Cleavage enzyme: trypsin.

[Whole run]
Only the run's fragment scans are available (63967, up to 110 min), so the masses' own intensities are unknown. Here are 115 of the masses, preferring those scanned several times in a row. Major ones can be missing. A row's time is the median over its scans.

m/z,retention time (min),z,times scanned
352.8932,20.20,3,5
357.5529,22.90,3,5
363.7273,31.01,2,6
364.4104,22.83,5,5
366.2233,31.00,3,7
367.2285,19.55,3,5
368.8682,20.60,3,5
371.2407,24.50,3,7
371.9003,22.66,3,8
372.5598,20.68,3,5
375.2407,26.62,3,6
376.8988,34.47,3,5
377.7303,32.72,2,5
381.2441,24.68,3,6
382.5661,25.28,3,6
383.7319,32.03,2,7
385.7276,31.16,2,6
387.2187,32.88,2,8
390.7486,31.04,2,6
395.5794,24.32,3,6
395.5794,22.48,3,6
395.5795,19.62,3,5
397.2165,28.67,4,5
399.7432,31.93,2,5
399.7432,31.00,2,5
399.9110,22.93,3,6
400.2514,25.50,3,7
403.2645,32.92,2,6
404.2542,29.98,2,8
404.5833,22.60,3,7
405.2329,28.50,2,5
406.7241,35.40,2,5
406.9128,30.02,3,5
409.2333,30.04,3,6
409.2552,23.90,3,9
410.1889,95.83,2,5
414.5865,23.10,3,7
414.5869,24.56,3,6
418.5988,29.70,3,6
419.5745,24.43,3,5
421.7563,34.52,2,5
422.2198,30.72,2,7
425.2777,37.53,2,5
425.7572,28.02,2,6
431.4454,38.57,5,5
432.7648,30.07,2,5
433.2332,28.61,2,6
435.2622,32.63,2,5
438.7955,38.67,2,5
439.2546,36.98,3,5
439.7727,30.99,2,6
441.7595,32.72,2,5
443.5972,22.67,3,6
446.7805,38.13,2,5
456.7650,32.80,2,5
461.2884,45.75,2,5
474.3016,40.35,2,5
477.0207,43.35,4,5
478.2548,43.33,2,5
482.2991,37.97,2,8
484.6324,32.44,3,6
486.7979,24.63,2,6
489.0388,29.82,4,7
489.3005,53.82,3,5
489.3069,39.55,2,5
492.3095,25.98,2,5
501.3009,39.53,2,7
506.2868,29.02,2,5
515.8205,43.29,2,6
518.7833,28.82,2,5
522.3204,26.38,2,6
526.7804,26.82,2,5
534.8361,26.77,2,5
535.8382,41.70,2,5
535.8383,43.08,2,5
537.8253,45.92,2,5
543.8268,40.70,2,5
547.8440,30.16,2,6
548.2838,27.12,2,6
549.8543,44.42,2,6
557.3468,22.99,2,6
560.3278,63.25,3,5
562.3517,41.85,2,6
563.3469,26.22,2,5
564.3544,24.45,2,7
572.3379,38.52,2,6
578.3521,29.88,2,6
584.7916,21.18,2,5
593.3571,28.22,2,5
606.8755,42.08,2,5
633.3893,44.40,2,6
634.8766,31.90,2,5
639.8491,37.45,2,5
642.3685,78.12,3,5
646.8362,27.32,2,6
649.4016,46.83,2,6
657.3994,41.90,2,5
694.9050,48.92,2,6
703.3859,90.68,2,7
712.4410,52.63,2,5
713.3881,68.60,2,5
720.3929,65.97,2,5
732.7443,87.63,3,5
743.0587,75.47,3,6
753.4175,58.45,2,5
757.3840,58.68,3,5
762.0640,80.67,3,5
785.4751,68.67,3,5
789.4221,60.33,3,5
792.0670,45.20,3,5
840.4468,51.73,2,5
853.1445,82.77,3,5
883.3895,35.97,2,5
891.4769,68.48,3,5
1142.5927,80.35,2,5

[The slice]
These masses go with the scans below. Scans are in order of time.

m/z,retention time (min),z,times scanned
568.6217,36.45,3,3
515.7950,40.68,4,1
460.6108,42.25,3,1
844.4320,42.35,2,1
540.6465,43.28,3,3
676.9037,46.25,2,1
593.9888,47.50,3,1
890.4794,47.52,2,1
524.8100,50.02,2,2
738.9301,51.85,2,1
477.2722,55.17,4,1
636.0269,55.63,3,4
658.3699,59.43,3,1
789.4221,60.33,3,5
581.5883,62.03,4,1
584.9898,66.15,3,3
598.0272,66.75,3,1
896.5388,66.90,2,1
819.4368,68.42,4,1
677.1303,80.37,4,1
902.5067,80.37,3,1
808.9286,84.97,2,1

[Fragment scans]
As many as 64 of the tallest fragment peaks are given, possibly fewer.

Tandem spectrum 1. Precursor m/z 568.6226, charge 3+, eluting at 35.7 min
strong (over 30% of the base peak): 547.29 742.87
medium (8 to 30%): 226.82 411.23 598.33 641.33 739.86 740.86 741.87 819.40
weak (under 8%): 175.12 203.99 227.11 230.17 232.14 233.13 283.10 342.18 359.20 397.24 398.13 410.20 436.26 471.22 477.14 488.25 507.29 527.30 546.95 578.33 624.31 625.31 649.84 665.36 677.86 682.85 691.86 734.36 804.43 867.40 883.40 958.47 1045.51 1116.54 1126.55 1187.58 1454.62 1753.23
Assigned peaks:
mz,ion
175.12,y1
883.40,y7
436.26,b1
507.29,b2
578.33,b3
665.36,b4
411.23,b5^2
641.33,b9^2
691.86,b10^2
359.20,y3-CH4SO
488.25,y4-CH4SO
819.40,y7-CH4SO
804.43,b5-NH3
682.85,b10-H2O^2
547.29,prec-CH4SO^3
Proposed peptides:
* [+304.2071]-MAASRPYAETM[+15.9949]R - 0.90

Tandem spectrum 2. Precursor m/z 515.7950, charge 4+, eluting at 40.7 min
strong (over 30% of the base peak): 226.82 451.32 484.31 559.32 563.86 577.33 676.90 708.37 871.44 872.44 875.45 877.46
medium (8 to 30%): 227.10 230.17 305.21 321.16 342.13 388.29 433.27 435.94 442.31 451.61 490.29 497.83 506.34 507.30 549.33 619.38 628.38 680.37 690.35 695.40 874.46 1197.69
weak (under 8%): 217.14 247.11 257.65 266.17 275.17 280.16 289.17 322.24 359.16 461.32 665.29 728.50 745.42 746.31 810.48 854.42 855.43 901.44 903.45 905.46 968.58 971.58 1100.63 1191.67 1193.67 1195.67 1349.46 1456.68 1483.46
Assigned peaks:
mz,ion
451.32,y1
442.31,y2^2
506.34,y3^2
563.86,y4^2
628.38,y5^2
676.90,y6^2
451.61,y6^3
433.27,b1
490.29,b2
577.33,b3
708.37,b4
497.83,y3-NH3^2
619.38,y5-H2O^2
559.32,b3-H2O
690.35,b4-H2O
549.33,a3
680.37,a4
227.10,int(PE)
342.13,int(PED)
305.21,tag ion
Proposed peptides:
* [+304.2071]-QGSMPEDQK[+304.2071]K[+304.2071] - 0.99

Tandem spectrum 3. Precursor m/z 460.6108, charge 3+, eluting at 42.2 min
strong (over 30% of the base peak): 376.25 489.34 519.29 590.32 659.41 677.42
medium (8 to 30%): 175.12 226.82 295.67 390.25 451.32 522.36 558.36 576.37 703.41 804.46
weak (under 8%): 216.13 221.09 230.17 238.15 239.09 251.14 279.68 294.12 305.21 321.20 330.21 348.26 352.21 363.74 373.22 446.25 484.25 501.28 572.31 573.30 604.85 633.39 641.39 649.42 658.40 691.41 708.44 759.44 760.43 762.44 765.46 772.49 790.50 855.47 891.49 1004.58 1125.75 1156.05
Assigned peaks: -
Proposed peptides: unknown

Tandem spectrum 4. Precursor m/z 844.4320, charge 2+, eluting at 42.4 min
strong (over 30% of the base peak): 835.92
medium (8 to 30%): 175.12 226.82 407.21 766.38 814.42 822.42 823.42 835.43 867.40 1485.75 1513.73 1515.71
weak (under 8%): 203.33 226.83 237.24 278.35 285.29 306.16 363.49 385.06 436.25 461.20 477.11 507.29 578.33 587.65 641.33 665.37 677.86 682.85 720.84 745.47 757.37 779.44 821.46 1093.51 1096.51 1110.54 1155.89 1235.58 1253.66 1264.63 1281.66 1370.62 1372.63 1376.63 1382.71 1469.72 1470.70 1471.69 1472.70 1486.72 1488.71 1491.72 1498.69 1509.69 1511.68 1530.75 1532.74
Against scan 1, the neutral mass is about 16.00 Da lighter. Shared peaks include that scan's b1, b2, b3, b4, b9^2 and y1. Moved by the same mass: that scan's y7 to 867.40.
Assigned peaks:
mz,ion
175.12,y1
306.16,y2
407.21,y3
867.40,y7
1110.54,y9
436.25,b1
507.29,b2
578.33,b3
665.37,b4
821.46,b5
1281.66,b9
641.33,b9^2
1382.71,b10
1513.73,b11
757.37,b11^2
1093.51,y9-NH3
1235.58,y11-NH3
1264.63,b9-NH3
682.85,b10-H2O^2
1253.66,a9
1485.75,a11
835.43,prec-H2O^2
835.92,prec-NH3^2
461.20,int(PYAE)
Proposed peptides:
* [+304.2071]-MAASRPYAETMR - 0.99

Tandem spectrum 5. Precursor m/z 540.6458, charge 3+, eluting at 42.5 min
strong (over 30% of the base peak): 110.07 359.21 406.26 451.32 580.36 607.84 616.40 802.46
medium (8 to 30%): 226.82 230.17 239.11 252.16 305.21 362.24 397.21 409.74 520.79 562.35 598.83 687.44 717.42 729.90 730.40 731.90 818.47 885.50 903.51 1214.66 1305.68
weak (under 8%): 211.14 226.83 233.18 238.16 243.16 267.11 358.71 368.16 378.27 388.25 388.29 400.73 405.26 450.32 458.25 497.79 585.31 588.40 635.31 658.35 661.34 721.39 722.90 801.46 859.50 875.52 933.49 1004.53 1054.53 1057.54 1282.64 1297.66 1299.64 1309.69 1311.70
Assigned peaks:
mz,ion
451.32,y1
580.36,y2
717.42,y3
359.21,y3^2
818.47,y4
409.74,y4^2
933.49,y5
1004.53,y6
1214.66,y8
607.84,y8^2
406.26,b1
616.40,b3
687.44,b4
802.46,b5
903.51,b6
520.79,b7^2
585.31,b8^2
562.35,y2-H2O
400.73,y4-H2O^2
458.25,y5-H2O^2
598.83,y8-H2O^2
885.50,b6-H2O
378.27,a1
588.40,a3
875.52,a6
211.14,int(PL)
239.11,int(TH)
267.11,int(HE)
368.16,int(THE)
397.21,int(PLAD)
635.31,int(PLADTH)
110.07,imm. H
305.21,tag ion
Proposed peptides:
* [+304.2071]-TPLADTHEK[+304.2071] - 0.99

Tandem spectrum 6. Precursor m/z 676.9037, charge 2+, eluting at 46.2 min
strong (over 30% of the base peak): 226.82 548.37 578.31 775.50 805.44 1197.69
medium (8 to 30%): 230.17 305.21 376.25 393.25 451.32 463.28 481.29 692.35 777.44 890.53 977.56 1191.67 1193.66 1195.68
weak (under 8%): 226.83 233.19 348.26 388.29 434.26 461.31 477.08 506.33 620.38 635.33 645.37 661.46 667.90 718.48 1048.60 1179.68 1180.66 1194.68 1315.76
Assigned peaks:
mz,ion
451.32,y1
548.37,y2
661.46,y3
718.48,y4
775.50,y5
890.53,y6
977.56,y7
376.25,b1
463.28,b2
578.31,b3
635.33,b4
692.35,b5
805.44,b6
348.26,a1
777.44,a6
667.90,prec-H2O^2
305.21,tag ion
Proposed peptides:
* [+304.2071]-ASN[+0.9840]GGLPK[+304.2071] - 0.99

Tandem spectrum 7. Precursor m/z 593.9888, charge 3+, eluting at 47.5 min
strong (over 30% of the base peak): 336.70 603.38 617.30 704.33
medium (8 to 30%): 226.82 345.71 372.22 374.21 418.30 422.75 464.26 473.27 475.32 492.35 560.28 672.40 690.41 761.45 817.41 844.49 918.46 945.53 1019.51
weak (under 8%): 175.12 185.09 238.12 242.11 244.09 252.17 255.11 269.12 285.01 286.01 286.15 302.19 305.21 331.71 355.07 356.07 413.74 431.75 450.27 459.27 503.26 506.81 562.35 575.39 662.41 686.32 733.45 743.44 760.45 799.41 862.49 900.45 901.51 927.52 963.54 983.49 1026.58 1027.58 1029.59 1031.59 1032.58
Assigned peaks:
mz,ion
175.12,y1
374.21,y3
503.26,y4
560.28,y5
617.30,y6
704.33,y7
817.41,y8
918.46,y9
1019.51,y10
418.30,b1
475.32,b2
603.38,b3
690.41,b4
761.45,b5
862.49,b6
963.54,b7
286.15,y2-NH3
686.32,y7-H2O
799.41,y8-H2O
900.45,y9-H2O
672.40,b4-H2O
743.44,b5-H2O
844.49,b6-H2O
945.53,b7-H2O
575.39,a3
662.41,a4
733.45,a5
244.09,int(GGE)
305.21,tag ion
Proposed peptides:
* [+304.2071]-LGQSATTLSGGEAQR - 0.99

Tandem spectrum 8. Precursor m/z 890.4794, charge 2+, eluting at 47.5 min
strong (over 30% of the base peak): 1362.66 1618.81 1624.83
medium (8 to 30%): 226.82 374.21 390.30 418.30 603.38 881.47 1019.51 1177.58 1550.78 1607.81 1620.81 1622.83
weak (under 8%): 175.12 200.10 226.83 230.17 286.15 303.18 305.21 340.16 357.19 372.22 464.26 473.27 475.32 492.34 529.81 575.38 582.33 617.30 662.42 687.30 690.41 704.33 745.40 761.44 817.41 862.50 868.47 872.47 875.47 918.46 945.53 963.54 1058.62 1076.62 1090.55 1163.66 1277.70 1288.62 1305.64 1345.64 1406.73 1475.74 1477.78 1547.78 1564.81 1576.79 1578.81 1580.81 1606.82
The same neutral mass as scan 7, in a different charge state and at about the same time. Recurring here: scan 7's b7, y1, y3, y6, y7, y8, y9 and y10.
Assigned peaks:
mz,ion
175.12,y1
303.18,y2
374.21,y3
617.30,y6
704.33,y7
817.41,y8
918.46,y9
1019.51,y10
1090.55,y11
1177.58,y12
1305.64,y13
1362.66,y14
418.30,b1
475.32,b2
603.38,b3
690.41,b4
761.44,b5
862.50,b6
963.54,b7
1076.62,b8
1163.66,b9
1277.70,b11
1406.73,b12
1477.78,b13
286.15,y2-NH3
357.19,y3-NH3
687.30,y7-NH3
1288.62,y13-NH3
1345.64,y14-NH3
945.53,b7-H2O
1058.62,b8-H2O
390.30,a1
575.38,a3
662.42,a4
881.47,prec-H2O^2
200.10,int(AQ)
305.21,tag ion
Proposed peptides:
* [+304.2071]-LGQSATTLSGGEAQR - 0.99

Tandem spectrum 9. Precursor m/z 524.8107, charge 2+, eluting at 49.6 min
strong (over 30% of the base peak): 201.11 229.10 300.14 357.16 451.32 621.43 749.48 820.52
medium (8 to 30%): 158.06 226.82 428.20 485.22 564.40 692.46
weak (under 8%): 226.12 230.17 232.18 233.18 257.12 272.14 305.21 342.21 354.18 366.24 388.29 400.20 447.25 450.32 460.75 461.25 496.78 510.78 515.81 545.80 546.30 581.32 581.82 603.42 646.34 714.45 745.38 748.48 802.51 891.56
Assigned peaks:
mz,ion
451.32,y1
621.43,y3
692.46,y4
820.52,y5
229.10,b2
357.16,b3
428.20,b4
603.42,y3-H2O
201.11,a2
400.20,a4
515.81,prec-H2O^2
226.12,int(PQ)
305.21,tag ion
Proposed peptides:
* MPQALGK[+304.2071] - 0.45
* MPQAGLK[+304.2071] - 0.35
The peaks leave doubt about the order of one residue pair.

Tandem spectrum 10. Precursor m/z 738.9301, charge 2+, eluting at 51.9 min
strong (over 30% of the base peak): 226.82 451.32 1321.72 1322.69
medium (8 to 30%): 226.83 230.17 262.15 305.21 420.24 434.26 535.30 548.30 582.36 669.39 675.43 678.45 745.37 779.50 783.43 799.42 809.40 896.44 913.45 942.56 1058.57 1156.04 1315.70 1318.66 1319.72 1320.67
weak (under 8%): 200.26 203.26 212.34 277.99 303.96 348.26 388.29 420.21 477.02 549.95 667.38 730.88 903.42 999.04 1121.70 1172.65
Assigned peaks:
mz,ion
451.32,y1
678.45,y4
779.50,y5
942.56,y6
434.26,b1
535.30,b2
799.42,b4
305.21,tag ion
Proposed peptides:
* [+304.2071]-ETYTGVAK[+304.2071] - 0.99
Probable co-eluting peptide: [+304.2071]-DQFNSMK[+304.2071], charge 2, m/z 739.40; its peaks: b2 548.30, y2 582.36, y3 669.39, y4 783.43, b5 896.44, y6 1058.57

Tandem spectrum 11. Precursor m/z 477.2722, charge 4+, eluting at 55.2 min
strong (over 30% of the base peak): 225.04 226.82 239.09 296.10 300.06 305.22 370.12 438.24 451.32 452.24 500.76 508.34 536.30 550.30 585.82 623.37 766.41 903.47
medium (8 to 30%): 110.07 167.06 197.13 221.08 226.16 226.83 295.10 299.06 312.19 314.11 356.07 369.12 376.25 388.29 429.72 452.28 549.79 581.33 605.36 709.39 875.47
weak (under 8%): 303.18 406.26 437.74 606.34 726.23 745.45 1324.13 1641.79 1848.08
Assigned peaks:
mz,ion
451.32,y1
226.16,y1^2
508.34,y2
623.37,y3
312.19,y3^2
452.28,b1
581.33,b2
709.39,b3
766.41,b4
903.47,b5
452.24,b5^2
500.76,b6^2
550.30,b7^2
585.82,b8^2
605.36,y3-H2O
606.34,y3-NH3
875.47,a5
197.13,int(PV)
110.07,imm. H
305.22,tag ion
Proposed peptides:
* [+304.2071]-FEQGHPVALN[+0.9840]GK[+304.2071] - 0.90

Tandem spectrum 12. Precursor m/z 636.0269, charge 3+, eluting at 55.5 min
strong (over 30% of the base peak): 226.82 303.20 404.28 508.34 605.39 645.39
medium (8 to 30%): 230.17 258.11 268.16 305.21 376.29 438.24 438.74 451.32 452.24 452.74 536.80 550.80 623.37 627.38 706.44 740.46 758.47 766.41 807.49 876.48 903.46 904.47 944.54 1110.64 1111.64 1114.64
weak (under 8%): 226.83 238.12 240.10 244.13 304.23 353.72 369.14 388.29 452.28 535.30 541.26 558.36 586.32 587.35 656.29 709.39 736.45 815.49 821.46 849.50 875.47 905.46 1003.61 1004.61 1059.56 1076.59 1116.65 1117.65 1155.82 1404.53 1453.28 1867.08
The same neutral mass as scan 11, in a different charge state and at about the same time. Recurring here: that scan's b1, b3, b4, b5, b5^2, y1, y2 and y3.
Assigned peaks:
mz,ion
451.32,y1
508.34,y2
623.37,y3
736.45,y4
807.49,y5
1003.61,y7
452.28,b1
709.39,b3
766.41,b4
903.46,b5
452.24,b5^2
875.47,a5
268.16,int(PVA)
305.21,tag ion
1004.61,y7 13C
Proposed peptides:
* [+304.2071]-FEQGHPVALN[+0.9840]GK[+304.2071] - 0.99

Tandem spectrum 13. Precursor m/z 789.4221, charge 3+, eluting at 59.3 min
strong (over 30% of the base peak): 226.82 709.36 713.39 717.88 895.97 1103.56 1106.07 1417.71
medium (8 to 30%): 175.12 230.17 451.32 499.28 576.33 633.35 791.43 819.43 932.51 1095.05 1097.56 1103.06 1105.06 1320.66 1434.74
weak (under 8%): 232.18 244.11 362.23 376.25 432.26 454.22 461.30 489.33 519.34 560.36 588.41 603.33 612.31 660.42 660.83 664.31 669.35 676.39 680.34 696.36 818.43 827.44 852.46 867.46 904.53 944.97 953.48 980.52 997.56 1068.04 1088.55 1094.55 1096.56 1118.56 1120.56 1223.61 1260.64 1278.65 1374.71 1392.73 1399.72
Assigned peaks:
mz,ion
175.12,y1
432.26,y4
713.39,y7
997.56,y9
499.28,y9^2
669.35,y12^2
1434.74,y13
717.88,y13^2
867.46,y15^2
895.97,y16^2
953.48,y17^2
362.23,b1
461.30,b2
576.33,b3
633.35,b4
819.43,b5
932.51,b6
827.44,b12^2
696.36,y7-NH3
852.46,y8-NH3
980.52,y9-NH3
1223.61,y11-NH3
612.31,y11-NH3^2
1320.66,y12-NH3
660.83,y12-NH3^2
1417.71,y13-NH3
709.36,y13-NH3^2
944.97,y17-NH3^2
818.43,b12-H2O^2
791.43,a5
244.11,int(GW)
Proposed peptides:
* [+304.2071]-GVDGWIPPNEQRPPSSGIR - 0.99

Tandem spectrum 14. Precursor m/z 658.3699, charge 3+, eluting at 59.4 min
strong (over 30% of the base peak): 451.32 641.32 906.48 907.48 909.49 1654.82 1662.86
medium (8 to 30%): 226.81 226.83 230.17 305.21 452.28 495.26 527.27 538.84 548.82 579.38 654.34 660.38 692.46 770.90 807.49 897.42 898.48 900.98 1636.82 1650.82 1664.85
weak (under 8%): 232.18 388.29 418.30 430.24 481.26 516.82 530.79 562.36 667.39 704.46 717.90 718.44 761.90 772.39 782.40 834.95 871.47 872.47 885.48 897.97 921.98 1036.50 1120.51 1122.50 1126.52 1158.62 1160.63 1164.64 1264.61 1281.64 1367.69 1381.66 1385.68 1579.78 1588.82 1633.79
Assigned peaks:
mz,ion
451.32,y1
579.38,y2
692.46,y3
807.49,y4
538.84,y6^2
660.38,y8^2
717.90,y9^2
452.28,b1
654.34,b3
782.40,b4
897.42,b5
527.27,b6^2
1281.64,b8
641.32,b8^2
761.90,b10^2
562.36,y2-NH3
1036.50,b6-NH3
1264.61,b8-NH3
305.21,tag ion
Proposed peptides:
* [+304.2071]-FSDQDRIDLQK[+304.2071] - 0.99

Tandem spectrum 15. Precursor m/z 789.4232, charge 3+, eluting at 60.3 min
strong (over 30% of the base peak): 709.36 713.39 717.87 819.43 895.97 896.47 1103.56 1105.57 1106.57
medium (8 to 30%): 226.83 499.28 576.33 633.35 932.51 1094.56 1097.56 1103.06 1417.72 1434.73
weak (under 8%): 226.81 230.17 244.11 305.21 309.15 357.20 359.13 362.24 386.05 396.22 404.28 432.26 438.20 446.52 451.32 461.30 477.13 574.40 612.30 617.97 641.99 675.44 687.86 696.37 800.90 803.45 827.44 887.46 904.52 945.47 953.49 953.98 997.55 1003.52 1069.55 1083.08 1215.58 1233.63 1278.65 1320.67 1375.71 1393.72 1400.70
The same precursor as scan 13. Shared peaks include scan 13's y4, y7, y9, y9^2, y13, y13^2, y16^2 and y17^2.
Assigned peaks:
mz,ion
432.26,y4
713.39,y7
357.20,y7^2
997.55,y9
499.28,y9^2
1434.73,y13
717.87,y13^2
895.97,y16^2
953.49,y17^2
362.24,b1
461.30,b2
576.33,b3
633.35,b4
819.43,b5
932.51,b6
827.44,b12^2
696.37,y7-NH3
1320.67,y12-NH3
1417.72,y13-NH3
709.36,y13-NH3^2
904.52,a6
244.11,int(GW)
309.15,int(PPN)
359.13,int(DGW)
438.20,int(PPNE)
305.21,tag ion
896.47,y16^2 13C
953.98,y17^2 13C
Proposed peptides:
* [+304.2071]-GVDGWIPPNEQRPPSSGIR - 0.99

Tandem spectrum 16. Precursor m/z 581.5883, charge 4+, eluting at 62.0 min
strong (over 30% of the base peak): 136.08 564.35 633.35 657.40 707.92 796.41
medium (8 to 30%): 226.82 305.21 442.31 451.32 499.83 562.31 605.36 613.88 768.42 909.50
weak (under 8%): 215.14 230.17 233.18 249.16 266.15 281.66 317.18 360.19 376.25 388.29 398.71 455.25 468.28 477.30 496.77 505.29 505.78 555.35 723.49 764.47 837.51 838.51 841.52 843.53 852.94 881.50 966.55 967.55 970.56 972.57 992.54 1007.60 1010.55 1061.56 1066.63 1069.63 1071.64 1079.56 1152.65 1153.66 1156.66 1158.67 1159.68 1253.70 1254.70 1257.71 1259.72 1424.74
Assigned peaks:
mz,ion
451.32,y1
442.31,y2^2
499.83,y3^2
564.35,y4^2
613.88,y5^2
657.40,y6^2
707.92,y7^2
764.47,y8^2
376.25,b1
505.29,b2
562.31,b3
633.35,b4
796.41,b5
909.50,b6
1010.55,b7
555.35,y4-H2O^2
992.54,b7-H2O
1079.56,b8-H2O
477.30,a2
605.36,a4
768.42,a5
881.50,a6
215.14,int(LT)
136.08,imm. Y
305.21,tag ion
Proposed peptides:
* [+304.2071]-AEGAYLTSVEDK[+304.2071]K[+304.2071] - 0.99

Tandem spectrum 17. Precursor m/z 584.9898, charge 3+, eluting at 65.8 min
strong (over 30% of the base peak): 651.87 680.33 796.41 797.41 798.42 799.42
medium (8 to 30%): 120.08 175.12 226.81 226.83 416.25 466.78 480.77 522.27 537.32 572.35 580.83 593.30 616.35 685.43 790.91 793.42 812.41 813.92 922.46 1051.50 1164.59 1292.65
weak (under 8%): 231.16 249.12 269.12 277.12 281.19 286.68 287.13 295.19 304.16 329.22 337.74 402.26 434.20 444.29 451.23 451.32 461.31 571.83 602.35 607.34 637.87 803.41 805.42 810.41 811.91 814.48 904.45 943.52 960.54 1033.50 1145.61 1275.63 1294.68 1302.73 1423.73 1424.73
Assigned peaks:
mz,ion
175.12,y1
304.16,y2
451.23,y3
522.27,y4
593.30,y5
680.33,y6
793.42,y7
922.46,y8
1051.50,y9
1164.59,y10
1292.65,y11
461.31,b1
231.16,b1^2
295.19,b2^2
416.25,b4^2
960.54,b5
480.77,b5^2
537.32,b6^2
580.83,b7^2
616.35,b8^2
1302.73,b9
651.87,b9^2
287.13,y2-NH3
434.20,y3-NH3
904.45,y8-H2O
1033.50,y9-H2O
1275.63,y11-NH3
572.35,b2-NH3
286.68,b2-NH3^2
685.43,b3-NH3
814.48,b4-NH3
943.52,b5-NH3
571.83,b7-H2O^2
607.34,b8-H2O^2
249.12,int(FE-CO)
277.12,int(FE)
120.08,imm. F
Proposed peptides:
* [+304.2071]-RQIEEISAAFER - 0.99

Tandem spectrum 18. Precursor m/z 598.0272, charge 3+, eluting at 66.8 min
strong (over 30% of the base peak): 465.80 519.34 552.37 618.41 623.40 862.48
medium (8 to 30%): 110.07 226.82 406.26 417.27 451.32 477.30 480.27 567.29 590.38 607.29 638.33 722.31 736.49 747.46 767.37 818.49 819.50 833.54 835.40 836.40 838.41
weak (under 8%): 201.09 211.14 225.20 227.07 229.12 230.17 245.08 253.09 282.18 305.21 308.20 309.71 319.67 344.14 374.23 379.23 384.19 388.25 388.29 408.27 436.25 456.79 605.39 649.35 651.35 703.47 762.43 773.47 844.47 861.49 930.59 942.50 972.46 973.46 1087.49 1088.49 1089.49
Assigned peaks:
mz,ion
451.32,y1
552.37,y2
623.40,y3
736.49,y4
833.54,y5
417.27,y5^2
930.59,y6
465.80,y6^2
406.26,b1
519.34,b2
618.41,b3
747.46,b4
862.48,b5
605.39,y3-H2O
408.27,y5-H2O^2
456.79,y6-H2O^2
844.47,b5-H2O
211.14,int(PL)
227.07,int(ED-H2O)
229.12,int(VE)
245.08,int(ED)
282.18,int(PLA)
308.20,int(PPL)
344.14,int(VED)
379.23,int(PPLA)
305.21,tag ion
Proposed peptides:
* [+304.2071]-TLVEDPPLATK[+304.2071] - 0.99

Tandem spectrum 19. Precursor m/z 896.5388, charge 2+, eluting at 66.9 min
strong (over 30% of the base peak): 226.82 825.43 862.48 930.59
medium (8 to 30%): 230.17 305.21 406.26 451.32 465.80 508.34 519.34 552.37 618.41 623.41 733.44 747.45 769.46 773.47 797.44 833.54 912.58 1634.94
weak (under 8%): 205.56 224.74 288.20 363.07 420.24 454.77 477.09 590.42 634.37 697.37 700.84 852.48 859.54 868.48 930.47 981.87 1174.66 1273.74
Same neutral mass as scan 18, in a different charge state and at about the same time. Recurring here: scan 18's b4, b5, y1, y2, y3, y5, y6 and y6^2.
Assigned peaks:
mz,ion
451.32,y1
552.37,y2
623.41,y3
833.54,y5
930.59,y6
465.80,y6^2
1174.66,y8
1273.74,y9
406.26,b1
519.34,b2
618.41,b3
747.45,b4
862.48,b5
912.58,y6-H2O
590.42,a3
305.21,tag ion
Proposed peptides:
* [+304.2071]-TLVEDPPLATK[+304.2071] - 0.99

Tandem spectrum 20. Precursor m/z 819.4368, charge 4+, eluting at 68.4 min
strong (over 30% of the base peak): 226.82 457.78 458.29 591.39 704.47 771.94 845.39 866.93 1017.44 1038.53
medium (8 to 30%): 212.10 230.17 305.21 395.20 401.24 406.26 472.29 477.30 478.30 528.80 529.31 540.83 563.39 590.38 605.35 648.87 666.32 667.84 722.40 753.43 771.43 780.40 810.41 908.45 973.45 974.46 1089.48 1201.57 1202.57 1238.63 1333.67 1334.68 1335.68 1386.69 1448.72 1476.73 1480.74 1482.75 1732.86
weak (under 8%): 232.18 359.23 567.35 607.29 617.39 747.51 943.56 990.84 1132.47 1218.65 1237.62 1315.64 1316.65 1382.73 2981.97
Assigned peaks:
mz,ion
845.39,y6
1017.44,y8
1132.47,y9
1732.86,y12
866.93,y12^2
540.83,b4^2
605.35,b5^2
648.87,b6^2
722.40,b7^2
771.94,b8^2
753.43,b12^3
305.21,tag ion
Proposed peptides:
* [+304.2071]-VK[+304.2071]EDESFVPAK[+304.2071]DGDYWYSAR - 0.90

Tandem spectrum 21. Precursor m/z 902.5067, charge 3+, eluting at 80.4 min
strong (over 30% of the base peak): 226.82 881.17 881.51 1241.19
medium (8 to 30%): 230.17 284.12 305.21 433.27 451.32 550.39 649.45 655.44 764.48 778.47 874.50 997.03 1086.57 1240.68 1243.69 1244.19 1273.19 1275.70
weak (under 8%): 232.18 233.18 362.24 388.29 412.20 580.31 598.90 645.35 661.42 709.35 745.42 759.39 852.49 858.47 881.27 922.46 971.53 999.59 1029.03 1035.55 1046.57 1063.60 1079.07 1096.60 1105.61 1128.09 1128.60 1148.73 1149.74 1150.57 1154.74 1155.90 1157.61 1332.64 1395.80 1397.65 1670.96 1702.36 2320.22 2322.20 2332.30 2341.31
Assigned peaks:
mz,ion
451.32,y1
550.39,y2
649.45,y3
764.48,y4
598.90,y5^2
655.44,y6^2
778.47,y8^2
1670.96,y9
1063.60,y13^2
362.24,b1
433.27,b2
580.31,b3
709.35,b4
922.46,b6
1035.55,b7
1150.57,b8
1029.03,b13^2
1128.09,b15^2
1128.60,y14-NH3^2
645.35,b4-CH4SO
759.39,b5-CH4SO
858.47,b6-CH4SO
1086.57,b8-CH4SO
1332.64,b10-CH4SO
881.17,prec-CH4SO^3
661.42,int(DLK[+304.2071])
305.21,tag ion
881.51,prec-CH4SO^3 13C
Proposed peptides:
* [+304.2071]-GAM[+15.9949]ENVIDMDLK[+304.2071]DVVK[+304.2071] - 0.99

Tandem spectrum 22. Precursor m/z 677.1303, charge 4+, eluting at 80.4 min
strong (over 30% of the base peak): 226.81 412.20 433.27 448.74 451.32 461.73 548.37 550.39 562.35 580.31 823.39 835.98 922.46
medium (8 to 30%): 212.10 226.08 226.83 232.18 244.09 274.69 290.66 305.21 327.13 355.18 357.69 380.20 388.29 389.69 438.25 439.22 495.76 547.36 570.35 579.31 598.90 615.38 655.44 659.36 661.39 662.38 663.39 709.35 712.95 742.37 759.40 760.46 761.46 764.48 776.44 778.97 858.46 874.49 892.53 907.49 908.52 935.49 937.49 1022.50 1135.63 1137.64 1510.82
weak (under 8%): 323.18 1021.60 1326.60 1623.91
Same neutral mass as scan 21, in a different charge state and at about the same time. The peaks in common include that scan's b3, b4, b6, y1, y2, y4, y5^2 and y6^2.
Assigned peaks:
mz,ion
451.32,y1
550.39,y2
764.48,y4
598.90,y5^2
655.44,y6^2
712.95,y7^2
835.98,y9^2
892.53,y10^2
433.27,b2
580.31,b3
709.35,b4
823.39,b5
922.46,b6
759.40,b5-CH4SO
858.46,b6-CH4SO
776.44,int(DLK[+304.2071]D)
305.21,tag ion
Proposed peptides:
* [+304.2071]-GAM[+15.9949]ENVIDMDLK[+304.2071]DVVK[+304.2071] - 0.99

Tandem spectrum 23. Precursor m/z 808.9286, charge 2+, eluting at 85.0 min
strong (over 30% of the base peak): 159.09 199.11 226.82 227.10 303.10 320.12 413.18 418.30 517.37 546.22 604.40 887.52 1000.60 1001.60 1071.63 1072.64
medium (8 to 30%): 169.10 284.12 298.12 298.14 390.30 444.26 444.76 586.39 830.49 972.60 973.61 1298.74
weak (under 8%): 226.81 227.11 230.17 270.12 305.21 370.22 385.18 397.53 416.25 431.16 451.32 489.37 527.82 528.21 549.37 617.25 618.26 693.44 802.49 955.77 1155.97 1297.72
Assigned peaks:
mz,ion
320.12,y2
546.22,y4
617.25,y5
418.30,b1
517.37,b2
604.40,b3
830.49,b5
887.52,b6
1000.60,b7
1071.63,b8
1297.72,b10
431.16,y3-H2O
528.21,y4-H2O
586.39,b3-H2O
390.30,a1
489.37,a2
802.49,a5
972.60,a7
169.10,int(AP)
199.11,int(PE-CO)
227.10,int(PE)
284.12,int(PEG)
298.14,int(APE)
413.18,int(PEW)
159.09,imm. W
305.21,tag ion
1001.60,b7 13C
Proposed peptides:
* [+304.2071]-LVSPEGLAPEWD - 0.99

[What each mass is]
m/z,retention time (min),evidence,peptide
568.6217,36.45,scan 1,[+304.2071]-MAASRPYAETM[+15.9949]R
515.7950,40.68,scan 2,[+304.2071]-QGSMPEDQK[+304.2071]K[+304.2071]
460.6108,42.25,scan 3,no label
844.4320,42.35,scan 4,[+304.2071]-MAASRPYAETMR
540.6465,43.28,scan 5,[+304.2071]-TPLADTHEK[+304.2071]
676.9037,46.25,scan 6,[+304.2071]-ASN[+0.9840]GGLPK[+304.2071]
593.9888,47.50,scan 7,[+304.2071]-LGQSATTLSGGEAQR
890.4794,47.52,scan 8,[+304.2071]-LGQSATTLSGGEAQR
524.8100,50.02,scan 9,MPQALGK[+304.2071] (only a guess)
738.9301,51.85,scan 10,[+304.2071]-ETYTGVAK[+304.2071]
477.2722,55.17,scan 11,[+304.2071]-FEQGHPVALN[+0.9840]GK[+304.2071]
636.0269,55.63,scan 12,[+304.2071]-FEQGHPVALN[+0.9840]GK[+304.2071]
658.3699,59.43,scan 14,[+304.2071]-FSDQDRIDLQK[+304.2071]
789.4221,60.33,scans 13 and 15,[+304.2071]-GVDGWIPPNEQRPPSSGIR
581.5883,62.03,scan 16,[+304.2071]-AEGAYLTSVEDK[+304.2071]K[+304.2071]
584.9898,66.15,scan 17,[+304.2071]-RQIEEISAAFER
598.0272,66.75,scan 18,[+304.2071]-TLVEDPPLATK[+304.2071]
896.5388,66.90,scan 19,[+304.2071]-TLVEDPPLATK[+304.2071]
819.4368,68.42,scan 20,[+304.2071]-VK[+304.2071]EDESFVPAK[+304.2071]DGDYWYSAR
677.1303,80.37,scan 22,[+304.2071]-GAM[+15.9949]ENVIDMDLK[+304.2071]DVVK[+304.2071]
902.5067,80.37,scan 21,[+304.2071]-GAM[+15.9949]ENVIDMDLK[+304.2071]DVVK[+304.2071]
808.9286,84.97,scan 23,[+304.2071]-LVSPEGLAPEWD